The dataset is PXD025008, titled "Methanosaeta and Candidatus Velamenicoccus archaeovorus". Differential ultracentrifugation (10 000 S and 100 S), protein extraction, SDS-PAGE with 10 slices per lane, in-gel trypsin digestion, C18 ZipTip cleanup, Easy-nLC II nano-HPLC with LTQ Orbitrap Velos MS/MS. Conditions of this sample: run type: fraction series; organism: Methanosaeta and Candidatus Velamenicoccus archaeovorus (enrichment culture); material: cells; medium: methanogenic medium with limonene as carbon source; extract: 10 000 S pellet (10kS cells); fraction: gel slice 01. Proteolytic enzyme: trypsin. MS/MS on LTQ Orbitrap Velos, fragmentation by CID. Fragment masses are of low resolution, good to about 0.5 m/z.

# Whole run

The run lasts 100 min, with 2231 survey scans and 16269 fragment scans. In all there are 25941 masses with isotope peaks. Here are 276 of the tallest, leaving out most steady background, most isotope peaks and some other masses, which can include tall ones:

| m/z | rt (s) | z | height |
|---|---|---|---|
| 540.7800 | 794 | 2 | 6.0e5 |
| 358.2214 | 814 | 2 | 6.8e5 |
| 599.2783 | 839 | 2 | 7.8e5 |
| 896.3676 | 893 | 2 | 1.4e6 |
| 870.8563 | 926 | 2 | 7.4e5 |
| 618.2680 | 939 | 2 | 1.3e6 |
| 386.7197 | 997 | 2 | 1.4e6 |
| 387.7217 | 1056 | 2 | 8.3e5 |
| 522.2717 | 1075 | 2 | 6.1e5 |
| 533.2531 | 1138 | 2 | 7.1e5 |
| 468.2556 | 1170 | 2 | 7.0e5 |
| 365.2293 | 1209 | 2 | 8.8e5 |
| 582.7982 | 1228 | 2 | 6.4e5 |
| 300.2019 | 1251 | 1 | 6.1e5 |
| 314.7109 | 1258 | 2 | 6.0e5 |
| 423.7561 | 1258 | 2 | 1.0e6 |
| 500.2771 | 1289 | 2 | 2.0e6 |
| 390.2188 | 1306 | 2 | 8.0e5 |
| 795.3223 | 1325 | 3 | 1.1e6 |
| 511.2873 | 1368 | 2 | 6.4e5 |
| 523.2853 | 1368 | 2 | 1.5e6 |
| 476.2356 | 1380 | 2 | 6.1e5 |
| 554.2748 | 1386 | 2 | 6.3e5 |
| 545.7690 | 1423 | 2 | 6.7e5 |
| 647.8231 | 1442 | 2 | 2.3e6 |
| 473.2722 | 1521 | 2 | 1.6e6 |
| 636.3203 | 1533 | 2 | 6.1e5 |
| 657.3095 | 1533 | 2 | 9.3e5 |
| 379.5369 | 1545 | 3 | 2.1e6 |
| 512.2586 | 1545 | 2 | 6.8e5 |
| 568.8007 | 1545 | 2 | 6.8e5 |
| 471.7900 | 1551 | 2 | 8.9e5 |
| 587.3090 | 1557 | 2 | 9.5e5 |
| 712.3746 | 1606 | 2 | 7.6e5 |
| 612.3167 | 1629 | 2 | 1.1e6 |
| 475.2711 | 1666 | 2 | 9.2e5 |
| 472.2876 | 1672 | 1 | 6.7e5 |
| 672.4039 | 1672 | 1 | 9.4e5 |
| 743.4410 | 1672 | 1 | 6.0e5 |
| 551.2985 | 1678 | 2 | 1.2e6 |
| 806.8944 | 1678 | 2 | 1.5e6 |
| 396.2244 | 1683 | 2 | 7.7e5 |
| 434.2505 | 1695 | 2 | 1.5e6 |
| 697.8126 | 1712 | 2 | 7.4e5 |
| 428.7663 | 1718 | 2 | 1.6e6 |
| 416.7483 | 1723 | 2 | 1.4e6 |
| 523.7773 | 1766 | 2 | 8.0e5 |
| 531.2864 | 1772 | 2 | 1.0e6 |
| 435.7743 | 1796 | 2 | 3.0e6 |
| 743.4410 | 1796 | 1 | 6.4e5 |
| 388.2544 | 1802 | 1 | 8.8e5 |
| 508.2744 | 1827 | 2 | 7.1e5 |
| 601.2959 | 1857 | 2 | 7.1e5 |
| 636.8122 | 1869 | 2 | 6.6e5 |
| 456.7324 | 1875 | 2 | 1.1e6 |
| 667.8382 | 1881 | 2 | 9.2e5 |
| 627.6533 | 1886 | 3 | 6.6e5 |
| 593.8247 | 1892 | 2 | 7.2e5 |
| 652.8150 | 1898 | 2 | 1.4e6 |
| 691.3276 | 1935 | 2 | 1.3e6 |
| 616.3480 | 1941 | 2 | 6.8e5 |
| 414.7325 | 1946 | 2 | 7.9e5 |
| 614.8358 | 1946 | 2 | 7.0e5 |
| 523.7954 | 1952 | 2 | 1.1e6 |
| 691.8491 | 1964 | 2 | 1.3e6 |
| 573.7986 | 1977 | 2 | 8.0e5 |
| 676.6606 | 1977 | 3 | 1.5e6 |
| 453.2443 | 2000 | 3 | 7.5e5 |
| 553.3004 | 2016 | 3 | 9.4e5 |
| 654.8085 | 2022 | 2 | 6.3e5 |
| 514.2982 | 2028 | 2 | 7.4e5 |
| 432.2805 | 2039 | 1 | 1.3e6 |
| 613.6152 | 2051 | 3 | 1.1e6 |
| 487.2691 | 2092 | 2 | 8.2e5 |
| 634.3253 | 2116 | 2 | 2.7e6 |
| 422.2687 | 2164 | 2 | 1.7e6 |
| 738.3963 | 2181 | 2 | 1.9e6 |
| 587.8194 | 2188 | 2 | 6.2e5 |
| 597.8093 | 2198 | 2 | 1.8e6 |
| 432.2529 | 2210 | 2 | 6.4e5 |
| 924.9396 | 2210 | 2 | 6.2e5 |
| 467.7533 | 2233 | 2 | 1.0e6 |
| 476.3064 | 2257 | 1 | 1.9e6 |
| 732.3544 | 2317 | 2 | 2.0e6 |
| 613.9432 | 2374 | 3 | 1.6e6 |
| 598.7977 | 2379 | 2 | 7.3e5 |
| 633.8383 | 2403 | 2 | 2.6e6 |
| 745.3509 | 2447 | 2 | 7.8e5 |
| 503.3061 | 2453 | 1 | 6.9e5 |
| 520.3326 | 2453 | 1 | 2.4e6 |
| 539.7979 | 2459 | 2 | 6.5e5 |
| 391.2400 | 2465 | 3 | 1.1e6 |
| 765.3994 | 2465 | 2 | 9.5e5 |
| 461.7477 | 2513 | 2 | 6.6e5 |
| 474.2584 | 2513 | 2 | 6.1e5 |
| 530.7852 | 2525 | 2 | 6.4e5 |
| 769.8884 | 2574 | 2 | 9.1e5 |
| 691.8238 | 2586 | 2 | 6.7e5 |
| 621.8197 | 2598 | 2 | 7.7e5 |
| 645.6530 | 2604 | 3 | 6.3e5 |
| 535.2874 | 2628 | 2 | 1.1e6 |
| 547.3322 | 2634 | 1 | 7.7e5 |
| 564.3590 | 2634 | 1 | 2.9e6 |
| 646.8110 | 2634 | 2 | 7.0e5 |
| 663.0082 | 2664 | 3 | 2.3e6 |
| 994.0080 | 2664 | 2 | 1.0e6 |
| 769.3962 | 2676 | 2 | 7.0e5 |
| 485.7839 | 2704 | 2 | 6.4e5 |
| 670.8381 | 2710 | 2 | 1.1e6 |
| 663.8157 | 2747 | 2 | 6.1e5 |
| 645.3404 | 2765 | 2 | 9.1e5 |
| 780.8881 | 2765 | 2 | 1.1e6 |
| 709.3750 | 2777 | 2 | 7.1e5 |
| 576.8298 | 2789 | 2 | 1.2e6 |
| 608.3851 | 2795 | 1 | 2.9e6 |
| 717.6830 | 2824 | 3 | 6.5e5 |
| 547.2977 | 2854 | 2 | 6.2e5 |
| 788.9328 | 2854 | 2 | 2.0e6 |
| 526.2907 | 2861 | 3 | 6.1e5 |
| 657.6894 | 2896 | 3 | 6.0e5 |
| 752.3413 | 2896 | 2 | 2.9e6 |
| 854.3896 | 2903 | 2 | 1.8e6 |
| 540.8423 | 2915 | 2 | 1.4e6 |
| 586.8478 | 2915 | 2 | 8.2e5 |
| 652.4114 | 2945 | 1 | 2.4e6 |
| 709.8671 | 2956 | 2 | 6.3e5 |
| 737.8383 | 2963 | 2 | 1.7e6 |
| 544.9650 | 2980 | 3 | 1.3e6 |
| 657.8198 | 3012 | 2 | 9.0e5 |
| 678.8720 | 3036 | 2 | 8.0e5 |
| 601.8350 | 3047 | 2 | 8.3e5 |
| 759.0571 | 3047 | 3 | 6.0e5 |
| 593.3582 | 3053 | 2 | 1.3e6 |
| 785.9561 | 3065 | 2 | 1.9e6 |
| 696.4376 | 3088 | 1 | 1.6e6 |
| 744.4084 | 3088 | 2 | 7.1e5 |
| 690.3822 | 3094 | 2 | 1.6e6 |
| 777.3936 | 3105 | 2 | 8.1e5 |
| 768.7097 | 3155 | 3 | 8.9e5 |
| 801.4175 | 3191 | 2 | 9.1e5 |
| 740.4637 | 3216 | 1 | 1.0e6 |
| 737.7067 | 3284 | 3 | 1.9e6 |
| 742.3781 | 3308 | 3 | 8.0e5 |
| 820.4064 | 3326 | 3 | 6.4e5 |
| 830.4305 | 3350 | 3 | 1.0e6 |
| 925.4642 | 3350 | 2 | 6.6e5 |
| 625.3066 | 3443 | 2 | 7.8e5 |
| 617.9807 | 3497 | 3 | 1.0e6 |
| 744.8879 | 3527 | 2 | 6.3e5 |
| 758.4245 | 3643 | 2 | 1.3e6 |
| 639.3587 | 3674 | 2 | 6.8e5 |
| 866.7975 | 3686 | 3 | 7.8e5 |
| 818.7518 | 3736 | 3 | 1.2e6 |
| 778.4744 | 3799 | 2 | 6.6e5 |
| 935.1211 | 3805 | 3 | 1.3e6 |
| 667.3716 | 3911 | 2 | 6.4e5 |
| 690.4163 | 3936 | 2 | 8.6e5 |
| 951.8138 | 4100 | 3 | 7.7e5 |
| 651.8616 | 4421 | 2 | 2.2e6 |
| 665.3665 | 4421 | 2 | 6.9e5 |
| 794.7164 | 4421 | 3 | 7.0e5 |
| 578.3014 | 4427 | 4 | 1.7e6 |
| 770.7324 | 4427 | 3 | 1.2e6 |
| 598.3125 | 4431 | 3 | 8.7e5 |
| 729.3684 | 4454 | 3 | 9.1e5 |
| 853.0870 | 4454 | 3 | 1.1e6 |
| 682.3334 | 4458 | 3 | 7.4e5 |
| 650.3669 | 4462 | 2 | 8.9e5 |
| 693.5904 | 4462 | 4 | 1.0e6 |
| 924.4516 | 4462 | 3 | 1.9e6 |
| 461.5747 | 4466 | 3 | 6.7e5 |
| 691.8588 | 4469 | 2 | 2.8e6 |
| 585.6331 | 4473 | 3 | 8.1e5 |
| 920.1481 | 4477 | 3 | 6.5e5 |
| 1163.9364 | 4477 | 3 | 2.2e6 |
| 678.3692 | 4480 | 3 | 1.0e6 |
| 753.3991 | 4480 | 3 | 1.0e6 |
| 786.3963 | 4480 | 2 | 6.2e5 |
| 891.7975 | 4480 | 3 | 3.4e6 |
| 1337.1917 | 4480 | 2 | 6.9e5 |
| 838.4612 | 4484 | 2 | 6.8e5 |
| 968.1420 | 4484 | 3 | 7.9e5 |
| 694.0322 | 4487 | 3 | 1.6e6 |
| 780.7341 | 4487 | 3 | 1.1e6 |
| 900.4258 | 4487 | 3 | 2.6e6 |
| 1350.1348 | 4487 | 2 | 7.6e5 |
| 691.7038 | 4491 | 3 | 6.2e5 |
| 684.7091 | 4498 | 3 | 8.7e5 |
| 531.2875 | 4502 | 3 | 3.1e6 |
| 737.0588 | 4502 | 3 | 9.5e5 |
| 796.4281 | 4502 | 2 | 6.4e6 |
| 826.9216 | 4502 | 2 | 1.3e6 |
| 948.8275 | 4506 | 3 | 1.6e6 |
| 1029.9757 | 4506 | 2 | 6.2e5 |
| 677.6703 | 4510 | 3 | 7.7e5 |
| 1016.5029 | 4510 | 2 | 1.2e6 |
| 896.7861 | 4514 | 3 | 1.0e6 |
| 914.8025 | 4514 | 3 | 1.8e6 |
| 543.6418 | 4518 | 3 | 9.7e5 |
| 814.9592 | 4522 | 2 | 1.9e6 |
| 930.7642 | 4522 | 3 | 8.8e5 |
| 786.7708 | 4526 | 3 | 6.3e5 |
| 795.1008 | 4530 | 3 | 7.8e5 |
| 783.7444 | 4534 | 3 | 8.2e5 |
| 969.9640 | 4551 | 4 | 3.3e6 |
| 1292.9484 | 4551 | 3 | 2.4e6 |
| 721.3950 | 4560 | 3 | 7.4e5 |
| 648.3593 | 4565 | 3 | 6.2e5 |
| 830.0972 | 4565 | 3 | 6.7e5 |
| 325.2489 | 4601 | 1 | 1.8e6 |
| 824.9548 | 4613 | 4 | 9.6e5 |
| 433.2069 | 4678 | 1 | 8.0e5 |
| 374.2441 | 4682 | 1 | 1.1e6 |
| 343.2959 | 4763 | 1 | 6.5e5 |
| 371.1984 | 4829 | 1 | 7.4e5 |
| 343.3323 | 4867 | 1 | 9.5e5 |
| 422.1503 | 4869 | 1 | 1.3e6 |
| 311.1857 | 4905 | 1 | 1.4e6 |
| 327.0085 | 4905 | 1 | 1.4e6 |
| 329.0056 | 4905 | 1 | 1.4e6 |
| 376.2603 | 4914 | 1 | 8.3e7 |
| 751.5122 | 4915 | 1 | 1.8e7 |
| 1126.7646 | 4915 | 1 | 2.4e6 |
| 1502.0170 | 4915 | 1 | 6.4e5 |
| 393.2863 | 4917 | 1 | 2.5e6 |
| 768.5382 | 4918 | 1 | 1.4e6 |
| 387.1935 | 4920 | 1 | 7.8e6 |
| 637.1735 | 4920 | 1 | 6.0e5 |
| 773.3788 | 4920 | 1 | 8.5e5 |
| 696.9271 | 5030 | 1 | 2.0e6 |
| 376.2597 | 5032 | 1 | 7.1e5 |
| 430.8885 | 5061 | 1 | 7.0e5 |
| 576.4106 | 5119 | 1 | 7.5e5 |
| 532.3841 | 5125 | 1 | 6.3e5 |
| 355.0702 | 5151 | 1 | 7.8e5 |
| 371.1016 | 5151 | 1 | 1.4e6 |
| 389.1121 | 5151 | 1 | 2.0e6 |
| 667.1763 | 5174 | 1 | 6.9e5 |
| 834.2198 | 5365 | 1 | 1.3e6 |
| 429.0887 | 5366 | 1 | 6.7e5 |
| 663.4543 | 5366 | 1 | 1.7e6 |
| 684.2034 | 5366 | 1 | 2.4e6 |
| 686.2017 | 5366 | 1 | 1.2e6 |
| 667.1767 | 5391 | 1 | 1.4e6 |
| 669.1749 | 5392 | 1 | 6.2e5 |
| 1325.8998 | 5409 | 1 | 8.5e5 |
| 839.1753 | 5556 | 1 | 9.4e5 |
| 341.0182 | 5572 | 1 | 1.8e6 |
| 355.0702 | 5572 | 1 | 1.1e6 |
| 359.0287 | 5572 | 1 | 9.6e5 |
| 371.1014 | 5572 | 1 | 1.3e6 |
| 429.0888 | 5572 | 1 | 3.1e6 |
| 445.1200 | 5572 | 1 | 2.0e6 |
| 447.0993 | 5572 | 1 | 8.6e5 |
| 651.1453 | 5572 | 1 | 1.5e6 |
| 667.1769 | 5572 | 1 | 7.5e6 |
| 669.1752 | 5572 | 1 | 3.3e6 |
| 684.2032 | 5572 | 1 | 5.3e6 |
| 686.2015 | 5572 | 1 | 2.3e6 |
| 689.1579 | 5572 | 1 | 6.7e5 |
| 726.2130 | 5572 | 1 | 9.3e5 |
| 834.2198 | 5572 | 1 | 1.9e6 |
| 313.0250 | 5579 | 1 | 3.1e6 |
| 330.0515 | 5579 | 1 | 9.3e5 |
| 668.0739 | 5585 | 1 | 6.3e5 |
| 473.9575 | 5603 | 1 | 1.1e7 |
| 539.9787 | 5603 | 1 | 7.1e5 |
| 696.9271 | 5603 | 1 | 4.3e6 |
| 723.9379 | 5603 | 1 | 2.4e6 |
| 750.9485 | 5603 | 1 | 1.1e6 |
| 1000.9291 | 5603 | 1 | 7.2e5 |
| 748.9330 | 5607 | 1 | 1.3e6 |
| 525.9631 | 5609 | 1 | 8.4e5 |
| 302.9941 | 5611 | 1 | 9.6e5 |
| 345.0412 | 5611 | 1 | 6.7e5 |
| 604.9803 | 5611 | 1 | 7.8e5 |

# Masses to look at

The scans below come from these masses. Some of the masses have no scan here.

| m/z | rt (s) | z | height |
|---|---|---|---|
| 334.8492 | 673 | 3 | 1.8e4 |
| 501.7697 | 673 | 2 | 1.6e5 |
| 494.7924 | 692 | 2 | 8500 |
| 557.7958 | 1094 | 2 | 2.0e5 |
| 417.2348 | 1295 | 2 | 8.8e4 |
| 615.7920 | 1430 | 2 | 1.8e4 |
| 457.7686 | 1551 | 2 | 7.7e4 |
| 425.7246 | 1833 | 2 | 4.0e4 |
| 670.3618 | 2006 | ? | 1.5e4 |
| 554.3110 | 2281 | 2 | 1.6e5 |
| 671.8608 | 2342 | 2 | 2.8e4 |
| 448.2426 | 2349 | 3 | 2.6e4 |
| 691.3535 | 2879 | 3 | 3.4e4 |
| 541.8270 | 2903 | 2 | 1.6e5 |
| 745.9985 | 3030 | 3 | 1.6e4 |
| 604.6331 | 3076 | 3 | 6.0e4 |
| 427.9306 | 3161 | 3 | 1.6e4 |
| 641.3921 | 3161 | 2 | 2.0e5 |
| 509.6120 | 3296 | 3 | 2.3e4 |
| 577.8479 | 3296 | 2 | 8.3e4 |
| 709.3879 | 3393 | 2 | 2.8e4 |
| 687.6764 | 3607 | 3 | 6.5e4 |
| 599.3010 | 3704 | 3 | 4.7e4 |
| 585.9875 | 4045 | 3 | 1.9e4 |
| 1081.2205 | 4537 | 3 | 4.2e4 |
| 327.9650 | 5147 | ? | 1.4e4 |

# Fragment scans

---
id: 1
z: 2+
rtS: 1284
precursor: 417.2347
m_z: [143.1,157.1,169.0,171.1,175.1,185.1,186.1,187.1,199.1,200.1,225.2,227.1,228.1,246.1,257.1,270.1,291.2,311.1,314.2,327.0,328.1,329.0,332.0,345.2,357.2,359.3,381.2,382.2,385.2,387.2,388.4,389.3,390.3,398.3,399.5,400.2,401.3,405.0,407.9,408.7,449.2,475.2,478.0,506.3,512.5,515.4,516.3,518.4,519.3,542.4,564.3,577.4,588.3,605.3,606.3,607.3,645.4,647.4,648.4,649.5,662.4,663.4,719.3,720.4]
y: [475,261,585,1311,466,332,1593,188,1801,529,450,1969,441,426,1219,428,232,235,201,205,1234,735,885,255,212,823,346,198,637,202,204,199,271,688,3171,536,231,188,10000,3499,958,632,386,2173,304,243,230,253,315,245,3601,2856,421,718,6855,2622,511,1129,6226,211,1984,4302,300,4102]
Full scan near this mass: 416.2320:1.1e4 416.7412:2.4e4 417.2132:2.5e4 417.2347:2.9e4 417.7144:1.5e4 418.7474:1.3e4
Assignment: GQAAFIAR (prob. 99%)
Peak labels:
169.0: b2-NH3
175.1: y1
186.1: b2
246.1: y2
257.1: b3
311.1: b4-NH3
328.1: b4
359.3: y3
407.9: prec-H2O 2+
475.2: b5
506.3: y4
577.4: y5
588.3: b6
648.4: y6
649.5: y6 iso1

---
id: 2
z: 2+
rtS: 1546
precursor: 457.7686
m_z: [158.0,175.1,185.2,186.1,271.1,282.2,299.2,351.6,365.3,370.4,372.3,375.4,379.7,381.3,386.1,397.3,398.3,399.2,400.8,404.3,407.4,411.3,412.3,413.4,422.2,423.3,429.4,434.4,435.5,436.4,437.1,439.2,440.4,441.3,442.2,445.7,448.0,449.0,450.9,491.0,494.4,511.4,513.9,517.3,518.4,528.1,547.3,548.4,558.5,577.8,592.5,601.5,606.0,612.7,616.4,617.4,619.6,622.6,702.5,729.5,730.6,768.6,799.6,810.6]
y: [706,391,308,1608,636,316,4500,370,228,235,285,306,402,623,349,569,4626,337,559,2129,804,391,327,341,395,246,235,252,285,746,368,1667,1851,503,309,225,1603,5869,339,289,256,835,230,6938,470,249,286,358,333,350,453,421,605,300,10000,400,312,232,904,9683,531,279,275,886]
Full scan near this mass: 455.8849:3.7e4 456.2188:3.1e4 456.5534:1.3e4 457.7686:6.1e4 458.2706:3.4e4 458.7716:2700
Assignment: NALVIGAEK (prob. 99%)
Peak labels:
186.1: b2
271.1: a3
282.2: b3-NH3
299.2: b3
381.3: b4-NH3
398.3: b4
399.2: b4 iso1
404.3: y4
449.0: prec-H2O 2+
494.4: b5-NH3
511.4: b5
517.3: y5
518.4: y5 iso1
616.4: y6
617.4: y6 iso1
729.5: y7
730.6: y7 iso1
768.6: b8

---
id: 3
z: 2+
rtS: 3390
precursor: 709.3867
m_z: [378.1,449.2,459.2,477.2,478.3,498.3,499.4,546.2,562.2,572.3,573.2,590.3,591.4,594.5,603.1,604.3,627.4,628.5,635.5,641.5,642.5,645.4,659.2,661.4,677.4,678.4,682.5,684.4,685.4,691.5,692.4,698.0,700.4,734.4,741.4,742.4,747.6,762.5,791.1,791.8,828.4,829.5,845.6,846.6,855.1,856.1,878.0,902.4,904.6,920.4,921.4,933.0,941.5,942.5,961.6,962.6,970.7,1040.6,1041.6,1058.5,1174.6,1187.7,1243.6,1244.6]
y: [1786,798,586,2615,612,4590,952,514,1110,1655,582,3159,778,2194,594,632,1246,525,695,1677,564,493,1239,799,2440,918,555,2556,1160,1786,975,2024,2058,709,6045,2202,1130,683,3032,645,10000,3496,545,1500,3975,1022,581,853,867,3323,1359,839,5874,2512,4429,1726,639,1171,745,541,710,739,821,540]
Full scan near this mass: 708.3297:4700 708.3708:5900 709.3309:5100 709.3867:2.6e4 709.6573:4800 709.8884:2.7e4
Assignment: TEFVISGGEPLLR (prob. 99%)
Peak labels:
378.1: b3
449.2: a4
459.2: b4-H2O
477.2: b4
478.3: b4 iso1
498.3: y4
499.4: y4 iso1
572.3: b5-H2O
590.3: b5
591.4: b5 iso1
594.5: y11 2+
627.4: y5
628.5: y5 iso1
677.4: b6
678.4: b6 iso1
684.4: y6
685.4: y6 iso1
700.4: prec-H2O 2+
734.4: b7
741.4: y7
742.4: y7 iso1
828.4: y8
829.5: y8 iso1
902.4: b9-H2O
920.4: b9
921.4: b9 iso1
941.5: y9
942.5: y9 iso1
1040.6: y10
1041.6: y10 iso1
1187.7: y11
1243.6: b12
1244.6: b12 iso1

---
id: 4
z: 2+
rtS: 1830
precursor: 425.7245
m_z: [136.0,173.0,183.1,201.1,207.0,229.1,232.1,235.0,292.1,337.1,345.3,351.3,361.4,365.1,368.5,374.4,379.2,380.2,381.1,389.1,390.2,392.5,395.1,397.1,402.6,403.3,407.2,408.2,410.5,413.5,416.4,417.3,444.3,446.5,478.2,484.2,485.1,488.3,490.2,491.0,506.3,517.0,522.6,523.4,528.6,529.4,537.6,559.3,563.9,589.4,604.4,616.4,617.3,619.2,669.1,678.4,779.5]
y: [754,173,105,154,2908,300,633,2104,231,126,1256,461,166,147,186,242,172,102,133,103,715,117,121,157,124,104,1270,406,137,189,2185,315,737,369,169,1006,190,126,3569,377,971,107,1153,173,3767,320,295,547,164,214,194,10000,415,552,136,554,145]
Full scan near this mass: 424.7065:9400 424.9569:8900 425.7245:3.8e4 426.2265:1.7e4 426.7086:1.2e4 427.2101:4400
Assignment: AYGDVLGR (prob. 99%)
Peak labels:
136.0: imm(Y)
207.0: a2
232.1: y2
235.0: b2
292.1: b3
345.3: y3
407.2: b4
408.2: b4 iso1
416.4: prec-H2O 2+
444.3: y4
506.3: b5
559.3: y5
616.4: y6
617.3: y6 iso1
619.2: b6

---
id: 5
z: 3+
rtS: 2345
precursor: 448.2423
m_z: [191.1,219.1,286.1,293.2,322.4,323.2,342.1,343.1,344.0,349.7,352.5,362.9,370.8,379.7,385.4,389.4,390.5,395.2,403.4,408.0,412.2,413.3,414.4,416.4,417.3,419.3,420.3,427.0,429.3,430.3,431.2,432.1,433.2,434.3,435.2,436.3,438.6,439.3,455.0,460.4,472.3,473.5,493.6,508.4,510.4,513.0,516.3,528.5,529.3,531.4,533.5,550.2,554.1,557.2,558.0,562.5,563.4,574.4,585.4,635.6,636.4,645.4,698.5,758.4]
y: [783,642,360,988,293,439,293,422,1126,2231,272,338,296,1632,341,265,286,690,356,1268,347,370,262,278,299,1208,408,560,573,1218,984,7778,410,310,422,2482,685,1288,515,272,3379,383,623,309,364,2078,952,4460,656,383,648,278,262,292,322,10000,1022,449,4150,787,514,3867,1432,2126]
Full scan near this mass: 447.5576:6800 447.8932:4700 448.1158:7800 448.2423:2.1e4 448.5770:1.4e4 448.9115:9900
Assignment: RLDMELINNPK (prob. 99%)
Peak labels:
293.2: y5 2+
323.2: b5 2+
349.7: y6 2+
379.7: b6 2+
385.4: b3
436.3: b7 2+
472.3: y4
516.3: b4
528.5: y9-H2O 2+
585.4: y5
645.4: b5
698.5: y6
758.4: b6

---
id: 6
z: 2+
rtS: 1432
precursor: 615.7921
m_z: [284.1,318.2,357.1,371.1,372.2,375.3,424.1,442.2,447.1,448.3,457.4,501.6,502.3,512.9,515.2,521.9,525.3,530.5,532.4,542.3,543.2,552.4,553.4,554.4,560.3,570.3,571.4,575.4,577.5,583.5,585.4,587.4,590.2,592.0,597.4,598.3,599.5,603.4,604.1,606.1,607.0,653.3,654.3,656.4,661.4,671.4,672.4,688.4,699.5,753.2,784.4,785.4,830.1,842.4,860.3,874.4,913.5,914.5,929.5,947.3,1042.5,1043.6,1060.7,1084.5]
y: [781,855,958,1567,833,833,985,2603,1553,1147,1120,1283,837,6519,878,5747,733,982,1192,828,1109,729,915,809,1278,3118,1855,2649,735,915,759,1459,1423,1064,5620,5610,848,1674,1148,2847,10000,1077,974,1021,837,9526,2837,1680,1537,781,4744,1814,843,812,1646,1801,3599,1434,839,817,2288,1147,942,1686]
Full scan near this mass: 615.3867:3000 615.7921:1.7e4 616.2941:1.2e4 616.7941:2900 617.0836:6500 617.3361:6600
Assignment: GMEELTQASHK (prob. 99%)
Peak labels:
284.1: y2
318.2: b3
371.1: y3
442.2: y4
447.1: b4
457.4: y8 2+
512.9: y9-H2O 2+
521.9: y9 2+
542.3: b5-H2O
552.4: y5-H2O
560.3: b5
570.3: y5
587.4: y10 2+
607.0: prec-H2O 2+
653.3: y6-H2O
661.4: b6
671.4: y6
672.4: y6 iso1
784.4: y7
785.4: y7 iso1
842.4: b8-H2O
860.3: b8
913.5: y8
914.5: y8 iso1
1042.5: y9
1043.6: y9 iso1
1084.5: b10

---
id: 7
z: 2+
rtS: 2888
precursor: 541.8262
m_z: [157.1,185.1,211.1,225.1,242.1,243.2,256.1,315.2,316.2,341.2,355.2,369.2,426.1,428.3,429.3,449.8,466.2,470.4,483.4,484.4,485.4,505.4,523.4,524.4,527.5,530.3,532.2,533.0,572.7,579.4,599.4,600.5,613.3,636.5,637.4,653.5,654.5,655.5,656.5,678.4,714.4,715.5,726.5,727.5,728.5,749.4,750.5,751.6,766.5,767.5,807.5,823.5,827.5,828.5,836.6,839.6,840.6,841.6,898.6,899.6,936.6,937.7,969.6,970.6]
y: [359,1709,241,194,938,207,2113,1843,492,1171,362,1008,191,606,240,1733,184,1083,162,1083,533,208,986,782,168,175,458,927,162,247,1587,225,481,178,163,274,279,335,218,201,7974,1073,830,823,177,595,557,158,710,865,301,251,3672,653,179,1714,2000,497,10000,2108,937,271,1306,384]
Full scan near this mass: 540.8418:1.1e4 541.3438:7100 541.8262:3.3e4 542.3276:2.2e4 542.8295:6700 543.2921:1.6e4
Assignment: IAALDEPLLK (prob. 99%)
Peak labels:
157.1: a2
185.1: b2
256.1: b3
341.2: a4
355.2: y3-H2O
369.2: b4
449.8: y8 2+
470.4: y4
484.4: b5
533.0: prec-H2O 2+
599.4: y5
600.5: y5 iso1
613.3: b6
714.4: y6
715.5: y6 iso1
823.5: b8
827.5: y7
828.5: y7 iso1
898.6: y8
899.6: y8 iso1
936.6: b9
937.7: b9 iso1
969.6: y9
970.6: y9 iso1

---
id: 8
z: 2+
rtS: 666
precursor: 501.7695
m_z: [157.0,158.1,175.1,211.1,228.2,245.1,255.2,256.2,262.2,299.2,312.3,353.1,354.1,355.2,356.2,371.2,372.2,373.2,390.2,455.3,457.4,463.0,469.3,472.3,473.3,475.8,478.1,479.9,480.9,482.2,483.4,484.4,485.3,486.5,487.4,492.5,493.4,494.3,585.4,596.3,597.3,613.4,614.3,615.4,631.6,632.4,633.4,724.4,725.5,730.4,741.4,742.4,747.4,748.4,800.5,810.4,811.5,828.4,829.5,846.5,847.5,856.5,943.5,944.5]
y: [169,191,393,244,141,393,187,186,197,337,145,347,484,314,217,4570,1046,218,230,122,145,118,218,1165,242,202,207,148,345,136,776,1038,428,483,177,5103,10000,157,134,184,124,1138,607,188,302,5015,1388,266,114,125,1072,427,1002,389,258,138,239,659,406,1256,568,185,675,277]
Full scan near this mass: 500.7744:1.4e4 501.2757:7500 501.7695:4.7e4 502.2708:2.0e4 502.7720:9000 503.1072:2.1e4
Assignment: RVDEIQSR (prob. 99%)
Peak labels:
175.1: y1
245.1: y2-NH3
353.1: b3-H2O
354.1: b3-NH3
371.2: b3
390.2: y3
472.3: a4
483.4: b4-NH3
492.5: prec-H2O 2+
613.4: b5
632.4: y5
633.4: y5 iso1
724.4: b6-NH3
725.5: b6-NH3 iso1
741.4: b6
742.4: b6 iso1
747.4: y6
748.4: y6 iso1
800.5: a7
811.5: b7-NH3
846.5: y7
847.5: y7 iso1

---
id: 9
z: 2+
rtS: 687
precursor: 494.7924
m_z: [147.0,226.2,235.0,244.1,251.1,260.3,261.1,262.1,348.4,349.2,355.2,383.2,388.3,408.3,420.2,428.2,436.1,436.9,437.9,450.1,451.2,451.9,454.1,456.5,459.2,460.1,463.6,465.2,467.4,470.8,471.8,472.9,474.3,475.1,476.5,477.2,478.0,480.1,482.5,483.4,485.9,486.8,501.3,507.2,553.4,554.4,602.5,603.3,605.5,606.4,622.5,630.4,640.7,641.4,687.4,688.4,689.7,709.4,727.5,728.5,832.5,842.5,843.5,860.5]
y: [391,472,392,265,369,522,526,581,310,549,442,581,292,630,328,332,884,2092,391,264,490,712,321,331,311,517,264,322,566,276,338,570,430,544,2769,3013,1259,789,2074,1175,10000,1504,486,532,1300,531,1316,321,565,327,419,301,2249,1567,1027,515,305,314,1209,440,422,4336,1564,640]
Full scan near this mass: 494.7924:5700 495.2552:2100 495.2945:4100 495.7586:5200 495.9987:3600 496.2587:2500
Assignment: RIIVASSDK (prob. 99%)
Peak labels:
147.0: y1
244.1: y2-H2O
262.1: y2
349.2: y3
383.2: b3
436.1: y4
465.2: b4-NH3
482.5: b4
485.9: prec-H2O 2+
507.2: y5
553.4: b5
554.4: b5 iso1
622.5: b6-H2O
709.4: b7-H2O
727.5: b7
728.5: b7 iso1
832.5: y8
842.5: b8
843.5: b8 iso1

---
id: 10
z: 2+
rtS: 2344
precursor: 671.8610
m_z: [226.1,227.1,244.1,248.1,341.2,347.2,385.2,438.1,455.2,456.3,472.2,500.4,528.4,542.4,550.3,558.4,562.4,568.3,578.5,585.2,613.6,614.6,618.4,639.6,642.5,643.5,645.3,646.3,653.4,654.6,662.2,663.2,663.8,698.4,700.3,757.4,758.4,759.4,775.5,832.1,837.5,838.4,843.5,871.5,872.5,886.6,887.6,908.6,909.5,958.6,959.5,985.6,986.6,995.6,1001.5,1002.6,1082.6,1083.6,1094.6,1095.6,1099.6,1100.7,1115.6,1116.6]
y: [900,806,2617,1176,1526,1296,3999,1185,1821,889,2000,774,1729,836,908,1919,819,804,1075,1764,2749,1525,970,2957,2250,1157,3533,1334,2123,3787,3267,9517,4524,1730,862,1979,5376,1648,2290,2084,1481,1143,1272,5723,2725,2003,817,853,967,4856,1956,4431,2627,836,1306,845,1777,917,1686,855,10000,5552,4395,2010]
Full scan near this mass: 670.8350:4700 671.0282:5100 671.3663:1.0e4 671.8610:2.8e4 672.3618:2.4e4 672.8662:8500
Same neutral mass as scan 5, in a different charge state and at about the same time. The peaks in common include that scan's b3, b5, b6, y4 and y6.
Assignment: RLDMELINNPK (prob. 99%)
Peak labels:
226.1: y2-H2O
244.1: y2
385.2: b3
455.2: y4-NH3
472.2: y4
568.3: y5-NH3
645.3: b5
646.3: b5 iso1
663.2: prec-H2O 2+
698.4: y6
758.4: b6
759.4: b6 iso1
843.5: a7
871.5: b7
872.5: b7 iso1
958.6: y8
959.5: y8 iso1
985.6: b8
986.6: b8 iso1
1082.6: b9-NH3
1083.6: b9-NH3 iso1
1099.6: b9
1100.7: b9 iso1

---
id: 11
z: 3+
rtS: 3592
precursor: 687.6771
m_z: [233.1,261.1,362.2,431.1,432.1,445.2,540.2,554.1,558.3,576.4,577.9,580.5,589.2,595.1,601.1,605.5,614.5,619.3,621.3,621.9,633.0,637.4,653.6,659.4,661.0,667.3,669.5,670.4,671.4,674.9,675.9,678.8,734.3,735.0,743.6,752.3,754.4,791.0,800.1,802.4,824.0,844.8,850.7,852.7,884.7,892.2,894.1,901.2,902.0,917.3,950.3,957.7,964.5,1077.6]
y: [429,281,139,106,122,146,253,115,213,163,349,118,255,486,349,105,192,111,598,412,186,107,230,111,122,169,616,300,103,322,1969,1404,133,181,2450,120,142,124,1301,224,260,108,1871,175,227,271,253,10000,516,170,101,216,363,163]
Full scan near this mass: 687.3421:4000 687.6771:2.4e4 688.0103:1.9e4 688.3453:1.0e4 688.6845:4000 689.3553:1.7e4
Assignment: FITTLEDSPYFKDVETR (prob. 99%)
Peak labels:
233.1: a2
261.1: b2
558.3: b5-H2O
577.9: y9 2+
621.3: y10 2+
678.8: y11 2+
743.6: y12 2+
800.1: y13 2+
802.4: b7-H2O
850.7: y14 2+
901.2: y15 2+
957.7: y16 2+

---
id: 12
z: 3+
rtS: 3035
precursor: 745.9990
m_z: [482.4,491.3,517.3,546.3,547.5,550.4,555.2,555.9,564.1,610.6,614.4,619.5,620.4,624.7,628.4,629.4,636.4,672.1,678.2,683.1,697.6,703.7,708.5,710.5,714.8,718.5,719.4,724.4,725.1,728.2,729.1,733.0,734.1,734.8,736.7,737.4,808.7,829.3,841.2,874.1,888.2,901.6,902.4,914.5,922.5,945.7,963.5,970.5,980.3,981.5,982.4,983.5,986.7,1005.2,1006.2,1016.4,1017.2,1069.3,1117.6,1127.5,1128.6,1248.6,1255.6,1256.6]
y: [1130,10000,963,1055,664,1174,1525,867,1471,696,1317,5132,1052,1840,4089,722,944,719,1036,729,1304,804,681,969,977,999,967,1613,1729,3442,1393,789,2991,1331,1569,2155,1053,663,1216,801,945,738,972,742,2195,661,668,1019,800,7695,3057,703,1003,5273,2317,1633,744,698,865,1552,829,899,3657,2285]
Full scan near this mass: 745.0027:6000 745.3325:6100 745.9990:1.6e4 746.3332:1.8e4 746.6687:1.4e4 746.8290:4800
Assignment: GATYYTHWFQPM(+15.99)TGMTAEK (prob. 99%)
Peak labels:
491.3: y9 2+
619.5: b10-H2O 2+
628.4: b10 2+
636.4: y6
703.7: y17 3+
737.4: y7
829.3: b14 2+
841.2: y14 2+
922.5: y15 2+
945.7: b16 2+
981.5: y9
982.4: y9 iso1
1127.5: b9
1128.6: b9 iso1
1255.6: b10

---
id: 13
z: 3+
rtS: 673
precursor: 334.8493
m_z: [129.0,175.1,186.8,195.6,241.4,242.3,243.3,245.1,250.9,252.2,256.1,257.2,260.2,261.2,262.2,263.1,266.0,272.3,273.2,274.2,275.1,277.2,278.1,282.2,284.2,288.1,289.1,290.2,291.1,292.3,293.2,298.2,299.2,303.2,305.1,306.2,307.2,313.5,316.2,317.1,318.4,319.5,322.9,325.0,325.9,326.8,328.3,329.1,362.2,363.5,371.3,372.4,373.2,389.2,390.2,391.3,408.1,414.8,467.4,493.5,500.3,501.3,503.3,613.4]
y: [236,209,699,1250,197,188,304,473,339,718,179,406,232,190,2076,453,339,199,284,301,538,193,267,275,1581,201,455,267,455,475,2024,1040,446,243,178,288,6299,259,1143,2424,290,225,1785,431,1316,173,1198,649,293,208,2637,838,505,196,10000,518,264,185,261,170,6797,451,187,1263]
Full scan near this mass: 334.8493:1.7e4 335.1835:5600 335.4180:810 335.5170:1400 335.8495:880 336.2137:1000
The same neutral mass as scan 8, in a different charge state and at about the same time. The peaks in common include scan 8's b5, y1 and y3.
Assignment: RVDEIQSR (prob. 99%)
Peak labels:
175.1: y1
195.6: y3 2+
252.2: y4 2+
262.2: y2
298.2: b5-H2O 2+
307.2: b5 2+
317.1: y5 2+
371.3: b3 or b6 2+
390.2: y3
391.3: y3 iso1
500.3: b4
501.3: b4 iso1
613.4: b5

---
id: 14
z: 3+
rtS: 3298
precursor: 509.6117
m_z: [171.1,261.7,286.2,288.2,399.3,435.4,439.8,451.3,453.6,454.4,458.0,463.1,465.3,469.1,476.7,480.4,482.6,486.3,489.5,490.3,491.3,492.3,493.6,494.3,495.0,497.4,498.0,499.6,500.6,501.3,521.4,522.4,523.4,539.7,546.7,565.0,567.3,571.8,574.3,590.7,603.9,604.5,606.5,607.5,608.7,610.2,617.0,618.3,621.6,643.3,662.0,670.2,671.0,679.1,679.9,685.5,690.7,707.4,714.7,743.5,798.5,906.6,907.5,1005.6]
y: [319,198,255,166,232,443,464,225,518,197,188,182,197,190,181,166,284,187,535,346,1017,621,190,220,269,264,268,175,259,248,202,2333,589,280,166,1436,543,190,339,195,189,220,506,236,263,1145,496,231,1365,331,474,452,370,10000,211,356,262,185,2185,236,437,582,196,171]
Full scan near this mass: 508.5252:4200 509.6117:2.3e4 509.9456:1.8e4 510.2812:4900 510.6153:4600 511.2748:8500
Assignment: VADISKEYVSFLR (prob. 99%)
Peak labels:
171.1: b2
286.2: b3
399.3: b4
435.4: y3
521.4: y8 2+
522.4: y4
523.4: y4 iso1
565.0: y9 2+
621.6: y5 or y10 2+
679.1: y11 2+
714.7: y12 2+
743.5: b7
906.6: b8
907.5: b8 iso1
1005.6: b9

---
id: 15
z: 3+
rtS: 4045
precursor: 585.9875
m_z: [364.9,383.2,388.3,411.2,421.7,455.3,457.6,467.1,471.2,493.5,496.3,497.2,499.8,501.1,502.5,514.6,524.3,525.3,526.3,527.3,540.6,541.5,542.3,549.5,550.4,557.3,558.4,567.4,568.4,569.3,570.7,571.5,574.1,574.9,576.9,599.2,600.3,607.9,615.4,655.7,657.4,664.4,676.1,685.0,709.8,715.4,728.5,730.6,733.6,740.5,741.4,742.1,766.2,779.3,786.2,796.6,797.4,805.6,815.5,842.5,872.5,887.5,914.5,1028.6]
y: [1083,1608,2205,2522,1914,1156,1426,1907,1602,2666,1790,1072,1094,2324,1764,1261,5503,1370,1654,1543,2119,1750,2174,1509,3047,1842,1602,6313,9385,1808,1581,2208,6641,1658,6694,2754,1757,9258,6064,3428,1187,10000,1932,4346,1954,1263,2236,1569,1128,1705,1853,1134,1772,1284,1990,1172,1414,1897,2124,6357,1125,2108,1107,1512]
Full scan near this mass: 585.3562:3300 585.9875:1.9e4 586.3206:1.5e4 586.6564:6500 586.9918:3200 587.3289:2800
Assignment: EADLIDTGVNLNILQK (prob. 99%)
Peak labels:
364.9: y6 2+
388.3: y3
411.2: b4-H2O
471.2: y8 2+
499.8: y9 2+
524.3: b5-H2O
525.3: b5-H2O iso1
542.3: b5
550.4: y10 2+
571.5: b11 2+
607.9: y11 2+
615.4: y5
657.4: b6
664.4: y12 2+
685.0: b13 2+
728.5: y6
741.4: b14 2+
815.5: b8
842.5: y7
914.5: b9
1028.6: b10

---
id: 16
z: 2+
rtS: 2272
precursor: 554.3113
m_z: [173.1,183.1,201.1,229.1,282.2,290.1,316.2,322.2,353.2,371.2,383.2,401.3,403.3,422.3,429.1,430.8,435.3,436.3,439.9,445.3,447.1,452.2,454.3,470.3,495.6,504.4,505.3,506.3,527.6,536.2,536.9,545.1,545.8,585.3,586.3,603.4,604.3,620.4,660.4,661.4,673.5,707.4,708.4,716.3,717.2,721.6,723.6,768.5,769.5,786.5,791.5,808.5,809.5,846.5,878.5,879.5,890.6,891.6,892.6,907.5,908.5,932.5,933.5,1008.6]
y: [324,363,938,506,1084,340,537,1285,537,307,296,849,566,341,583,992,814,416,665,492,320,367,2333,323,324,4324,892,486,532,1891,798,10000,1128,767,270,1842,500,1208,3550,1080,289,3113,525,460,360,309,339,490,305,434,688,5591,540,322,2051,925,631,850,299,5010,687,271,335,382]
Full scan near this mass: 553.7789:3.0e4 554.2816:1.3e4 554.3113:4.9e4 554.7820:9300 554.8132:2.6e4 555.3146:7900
Assignment: VTVTSNAIFR (prob. 99%)
Peak labels:
173.1: a2
183.1: b2-H2O
201.1: b2
282.2: b3-H2O
322.2: y2
383.2: b4-H2O
401.3: b4
435.3: y3
454.3: y8 2+
470.3: b5-H2O
506.3: y4
545.1: prec-H2O 2+
585.3: b6-NH3
586.3: b6-NH3 iso1
603.4: y5-NH3
604.3: y5-NH3 iso1
620.4: y5
673.5: b7
707.4: y6
708.4: y6 iso1
768.5: b8-H2O
786.5: b8
791.5: y7-NH3
808.5: y7
809.5: y7 iso1
890.6: y8-NH3
907.5: y8
908.5: y8 iso1
933.5: b9
1008.6: y9

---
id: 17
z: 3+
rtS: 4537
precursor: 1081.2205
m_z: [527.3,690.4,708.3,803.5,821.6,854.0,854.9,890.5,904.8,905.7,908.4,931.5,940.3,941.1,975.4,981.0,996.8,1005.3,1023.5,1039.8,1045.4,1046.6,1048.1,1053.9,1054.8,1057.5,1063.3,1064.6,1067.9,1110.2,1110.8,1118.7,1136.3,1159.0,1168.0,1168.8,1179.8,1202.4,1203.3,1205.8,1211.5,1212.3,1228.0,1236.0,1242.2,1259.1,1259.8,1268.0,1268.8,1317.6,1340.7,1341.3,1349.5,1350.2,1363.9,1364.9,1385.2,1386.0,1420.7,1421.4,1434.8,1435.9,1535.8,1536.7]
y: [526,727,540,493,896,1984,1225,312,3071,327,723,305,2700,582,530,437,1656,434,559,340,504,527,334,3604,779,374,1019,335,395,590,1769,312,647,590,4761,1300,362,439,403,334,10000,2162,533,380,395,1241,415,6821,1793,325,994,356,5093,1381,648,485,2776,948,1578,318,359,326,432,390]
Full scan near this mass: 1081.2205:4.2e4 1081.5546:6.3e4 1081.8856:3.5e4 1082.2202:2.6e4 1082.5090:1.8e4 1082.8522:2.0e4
Assignment: DDATAAYLSDLNLATPALEDIVHQM(+15.99)IGLVR (prob. 90%)
Peak labels:
527.3: b6-H2O
690.4: b7-H2O
708.3: b7
821.6: b8
854.0: y15 2+
904.8: y16 2+
908.4: b9
940.3: y17 2+
996.8: y18 2+
1005.3: b10-H2O
1023.5: b10
1053.9: y19 2+
1110.2: y20 2+
1168.0: y21 2+
1205.8: b23 2+
1211.5: y22 2+
1259.1: y23-H2O 2+ or y23-NH3 2+
1268.0: y23 2+
1340.7: y24-NH3 2+ or y24-H2O 2+
1349.5: y24 2+
1385.2: y25 2+
1420.7: y26 2+
1434.8: b14
1435.9: b14 iso1
1535.8: b15
1536.7: b15 iso1

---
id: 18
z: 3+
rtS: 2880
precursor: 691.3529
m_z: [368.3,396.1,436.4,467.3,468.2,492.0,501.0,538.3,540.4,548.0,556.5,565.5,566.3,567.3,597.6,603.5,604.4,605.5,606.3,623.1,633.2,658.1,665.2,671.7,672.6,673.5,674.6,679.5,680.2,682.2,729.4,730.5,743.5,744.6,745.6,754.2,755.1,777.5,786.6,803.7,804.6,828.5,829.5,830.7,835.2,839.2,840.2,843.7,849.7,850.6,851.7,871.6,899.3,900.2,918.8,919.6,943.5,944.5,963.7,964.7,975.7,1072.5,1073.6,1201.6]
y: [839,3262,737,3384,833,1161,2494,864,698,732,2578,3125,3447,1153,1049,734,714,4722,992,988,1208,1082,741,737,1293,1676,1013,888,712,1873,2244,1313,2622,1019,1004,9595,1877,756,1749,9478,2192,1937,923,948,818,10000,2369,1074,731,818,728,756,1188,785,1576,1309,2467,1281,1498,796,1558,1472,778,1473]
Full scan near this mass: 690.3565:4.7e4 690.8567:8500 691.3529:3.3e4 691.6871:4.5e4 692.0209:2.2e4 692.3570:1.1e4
Assignment: (-17.03)-QFHAVYVDEEKNQLIQK (prob. 99%)
Peak labels:
368.3: a3
396.1: b3
436.4: y7 2+
467.3: b4
468.2: b4 iso1
492.0: y8-H2O 2+
501.0: y8 2+
538.3: a5
565.5: y9 2+
566.3: b5
567.3: b5 iso1
605.5: y15 3+
623.1: y10 2+
672.6: y11 2+
729.4: b6
730.5: b6 iso1
743.5: y6
744.6: y6 iso1
754.2: y12 2+
777.5: b13-H2O 2+
786.6: b13 2+
803.7: y13 2+
828.5: b7
829.5: b7 iso1
839.2: y14 2+
871.6: y7
943.5: b8
944.5: b8 iso1
963.7: b16 2+
1072.5: b9
1073.6: b9 iso1
1201.6: b10

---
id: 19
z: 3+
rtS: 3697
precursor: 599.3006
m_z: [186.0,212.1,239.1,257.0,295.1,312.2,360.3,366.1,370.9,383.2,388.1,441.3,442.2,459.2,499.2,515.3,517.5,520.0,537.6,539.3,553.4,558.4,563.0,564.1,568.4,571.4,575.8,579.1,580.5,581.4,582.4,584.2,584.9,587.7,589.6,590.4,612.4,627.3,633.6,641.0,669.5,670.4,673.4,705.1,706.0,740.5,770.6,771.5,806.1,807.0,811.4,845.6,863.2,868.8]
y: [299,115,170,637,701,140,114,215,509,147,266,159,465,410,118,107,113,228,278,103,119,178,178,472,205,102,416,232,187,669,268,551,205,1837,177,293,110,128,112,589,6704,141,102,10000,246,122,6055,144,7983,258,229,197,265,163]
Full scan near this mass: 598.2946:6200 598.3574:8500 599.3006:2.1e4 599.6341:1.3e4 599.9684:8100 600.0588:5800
Assignment: ANAMAGLENIALWHER (prob. 99%)
Peak labels:
186.0: b2
257.0: b3
388.1: b4
442.2: b5-NH3
459.2: b5
584.2: y9 2+
641.0: y10 2+
669.5: y11 2+
705.1: y12 2+
770.6: y13 2+
806.1: y14 2+

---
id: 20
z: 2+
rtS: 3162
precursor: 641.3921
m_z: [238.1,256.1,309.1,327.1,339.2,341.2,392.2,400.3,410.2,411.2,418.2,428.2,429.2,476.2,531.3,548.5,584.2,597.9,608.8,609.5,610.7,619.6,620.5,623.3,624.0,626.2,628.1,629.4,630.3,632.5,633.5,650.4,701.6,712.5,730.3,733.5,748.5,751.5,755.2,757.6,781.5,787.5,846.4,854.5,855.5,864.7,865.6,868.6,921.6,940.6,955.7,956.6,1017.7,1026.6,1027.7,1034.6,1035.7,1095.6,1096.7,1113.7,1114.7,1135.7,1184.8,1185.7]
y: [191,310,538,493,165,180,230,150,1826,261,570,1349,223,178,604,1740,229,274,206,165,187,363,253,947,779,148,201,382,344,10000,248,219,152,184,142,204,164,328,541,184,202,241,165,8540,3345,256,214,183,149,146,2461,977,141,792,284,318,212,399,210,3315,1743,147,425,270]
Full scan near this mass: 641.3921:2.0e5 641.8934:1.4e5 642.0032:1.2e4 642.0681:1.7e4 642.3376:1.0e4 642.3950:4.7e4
Assignment: PASATPLLLGITK (prob. 99%)
Peak labels:
238.1: b3-H2O
256.1: b3
309.1: b4-H2O
327.1: b4
410.2: b5-H2O
418.2: y4
428.2: b5
429.2: b5 iso1
531.3: y5
548.5: y11-H2O 2+
632.5: prec-H2O 2+
733.5: b8-H2O
751.5: b8
854.5: y8
855.5: y8 iso1
864.7: b9
921.6: b10
955.7: y9
956.6: y9 iso1
1026.6: y10
1027.7: y10 iso1
1034.6: b11
1035.7: b11 iso1
1095.6: y11-H2O
1096.7: y11-H2O iso1
1113.7: y11
1114.7: y11 iso1
1184.8: y12
1185.7: y12 iso1

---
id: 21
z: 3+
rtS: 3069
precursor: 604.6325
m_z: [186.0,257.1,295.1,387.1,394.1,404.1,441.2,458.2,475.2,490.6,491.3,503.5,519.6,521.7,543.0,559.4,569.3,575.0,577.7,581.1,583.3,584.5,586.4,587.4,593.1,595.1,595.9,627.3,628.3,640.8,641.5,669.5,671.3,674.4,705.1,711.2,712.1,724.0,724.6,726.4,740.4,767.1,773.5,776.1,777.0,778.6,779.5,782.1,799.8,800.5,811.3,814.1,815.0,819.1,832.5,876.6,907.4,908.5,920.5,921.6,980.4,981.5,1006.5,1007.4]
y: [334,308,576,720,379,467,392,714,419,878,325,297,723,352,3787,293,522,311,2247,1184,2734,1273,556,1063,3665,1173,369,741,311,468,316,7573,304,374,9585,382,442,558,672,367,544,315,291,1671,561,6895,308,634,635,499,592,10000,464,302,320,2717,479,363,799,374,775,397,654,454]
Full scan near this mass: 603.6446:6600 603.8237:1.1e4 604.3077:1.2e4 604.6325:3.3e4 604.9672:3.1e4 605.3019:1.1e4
Against scan 19, the neutral mass is about 16.00 Da heavier. The peaks in common include scan 19's b2, b3, y10 2+, y11 2+ and y12 2+. Moved by the same mass, divided by the ion's charge: that scan's b4 to 404.1, b5 to 475.2, y13 2+ to 778.6, y14 2+ to 814.1.
Assignment: ANAM(+15.99)AGLENIALWHER (prob. 99%)
Peak labels:
186.0: b2
257.1: b3
387.1: b4-NH3
404.1: b4
441.2: y3
458.2: b5-NH3
475.2: b5
543.0: y14 3+
581.1: y15 3+
593.1: b12 2+
640.8: y10 2+
669.5: y11 2+
705.1: y12 2+
740.4: y5
778.6: y13 2+
814.1: y14 2+

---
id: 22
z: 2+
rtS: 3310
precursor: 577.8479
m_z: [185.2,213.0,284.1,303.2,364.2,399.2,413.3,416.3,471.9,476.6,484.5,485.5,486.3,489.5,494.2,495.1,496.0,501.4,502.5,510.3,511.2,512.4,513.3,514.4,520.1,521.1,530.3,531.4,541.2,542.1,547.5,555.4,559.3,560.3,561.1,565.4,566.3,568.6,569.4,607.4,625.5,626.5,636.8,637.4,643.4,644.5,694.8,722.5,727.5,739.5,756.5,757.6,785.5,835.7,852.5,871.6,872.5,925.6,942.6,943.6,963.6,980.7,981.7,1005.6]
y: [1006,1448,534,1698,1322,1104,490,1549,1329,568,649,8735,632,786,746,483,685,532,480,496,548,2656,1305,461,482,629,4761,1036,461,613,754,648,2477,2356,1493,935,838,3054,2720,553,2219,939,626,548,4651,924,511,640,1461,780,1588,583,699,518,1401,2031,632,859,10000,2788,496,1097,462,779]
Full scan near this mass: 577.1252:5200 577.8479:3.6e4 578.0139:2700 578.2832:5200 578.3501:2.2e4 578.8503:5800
Assignment: IVADLLNLQR (prob. 99%)
Peak labels:
185.2: a2
303.2: y2
399.2: b4
416.3: y3
471.9: y8 2+
512.4: b5 or y4-H2O
530.3: y4
531.4: y4 iso1
568.6: prec-H2O 2+
607.4: b6-H2O
625.5: b6
626.5: b6 iso1
643.4: y5
644.5: y5 iso1
722.5: b7-NH3
756.5: y6
757.6: y6 iso1
835.7: b8-NH3
852.5: b8
871.6: y7
872.5: y7 iso1
925.6: y8-NH3
942.6: y8
943.6: y8 iso1
963.6: b9-NH3
980.7: b9
981.7: b9 iso1

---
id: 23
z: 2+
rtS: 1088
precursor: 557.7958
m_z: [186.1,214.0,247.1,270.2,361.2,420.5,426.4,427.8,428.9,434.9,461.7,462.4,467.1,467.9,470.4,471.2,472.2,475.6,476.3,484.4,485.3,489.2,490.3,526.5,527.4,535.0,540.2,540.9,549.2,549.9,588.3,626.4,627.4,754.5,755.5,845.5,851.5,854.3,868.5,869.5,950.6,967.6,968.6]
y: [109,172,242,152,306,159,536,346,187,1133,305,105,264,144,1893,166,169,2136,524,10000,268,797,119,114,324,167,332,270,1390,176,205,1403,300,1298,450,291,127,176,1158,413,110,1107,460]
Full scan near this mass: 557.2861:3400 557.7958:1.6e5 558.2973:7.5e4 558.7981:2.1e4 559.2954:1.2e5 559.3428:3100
Assignment: IREQVQNVE (prob. 99%)
Peak labels:
247.1: y2
361.2: y3
434.9: b7 2+
484.4: b8 2+
489.2: y4
490.3: y4 iso1
527.4: b4
549.2: prec-H2O 2+
588.3: y5
626.4: b5
627.4: b5 iso1
754.5: b6
755.5: b6 iso1
845.5: y7
868.5: b7
869.5: b7 iso1
967.6: b8
968.6: b8 iso1

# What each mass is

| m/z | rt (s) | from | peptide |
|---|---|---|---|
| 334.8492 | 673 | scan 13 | RVDEIQSR |
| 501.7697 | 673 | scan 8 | RVDEIQSR |
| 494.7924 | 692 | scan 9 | RIIVASSDK |
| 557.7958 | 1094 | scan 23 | IREQVQNVE |
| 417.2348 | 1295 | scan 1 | GQAAFIAR |
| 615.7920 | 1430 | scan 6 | GMEELTQASHK |
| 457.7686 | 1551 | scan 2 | NALVIGAEK |
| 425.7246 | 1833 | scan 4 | AYGDVLGR |
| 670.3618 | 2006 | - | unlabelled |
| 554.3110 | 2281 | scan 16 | VTVTSNAIFR |
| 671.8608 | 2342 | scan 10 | RLDMELINNPK |
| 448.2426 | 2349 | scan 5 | RLDMELINNPK |
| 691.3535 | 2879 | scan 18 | (-17.03)-QFHAVYVDEEKNQLIQK |
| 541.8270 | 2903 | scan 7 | IAALDEPLLK |
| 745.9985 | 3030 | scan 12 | GATYYTHWFQPM(+15.99)TGMTAEK |
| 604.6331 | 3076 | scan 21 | ANAM(+15.99)AGLENIALWHER |
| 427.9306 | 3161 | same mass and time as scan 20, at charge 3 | PASATPLLLGITK |
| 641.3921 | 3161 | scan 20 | PASATPLLLGITK |
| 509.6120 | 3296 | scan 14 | VADISKEYVSFLR |
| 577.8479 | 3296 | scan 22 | IVADLLNLQR |
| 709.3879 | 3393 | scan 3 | TEFVISGGEPLLR |
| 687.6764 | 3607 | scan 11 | FITTLEDSPYFKDVETR |
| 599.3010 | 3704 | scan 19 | ANAMAGLENIALWHER |
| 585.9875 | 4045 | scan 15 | EADLIDTGVNLNILQK |
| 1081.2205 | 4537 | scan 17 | DDATAAYLSDLNLATPALEDIVHQM(+15.99)IGLVR |
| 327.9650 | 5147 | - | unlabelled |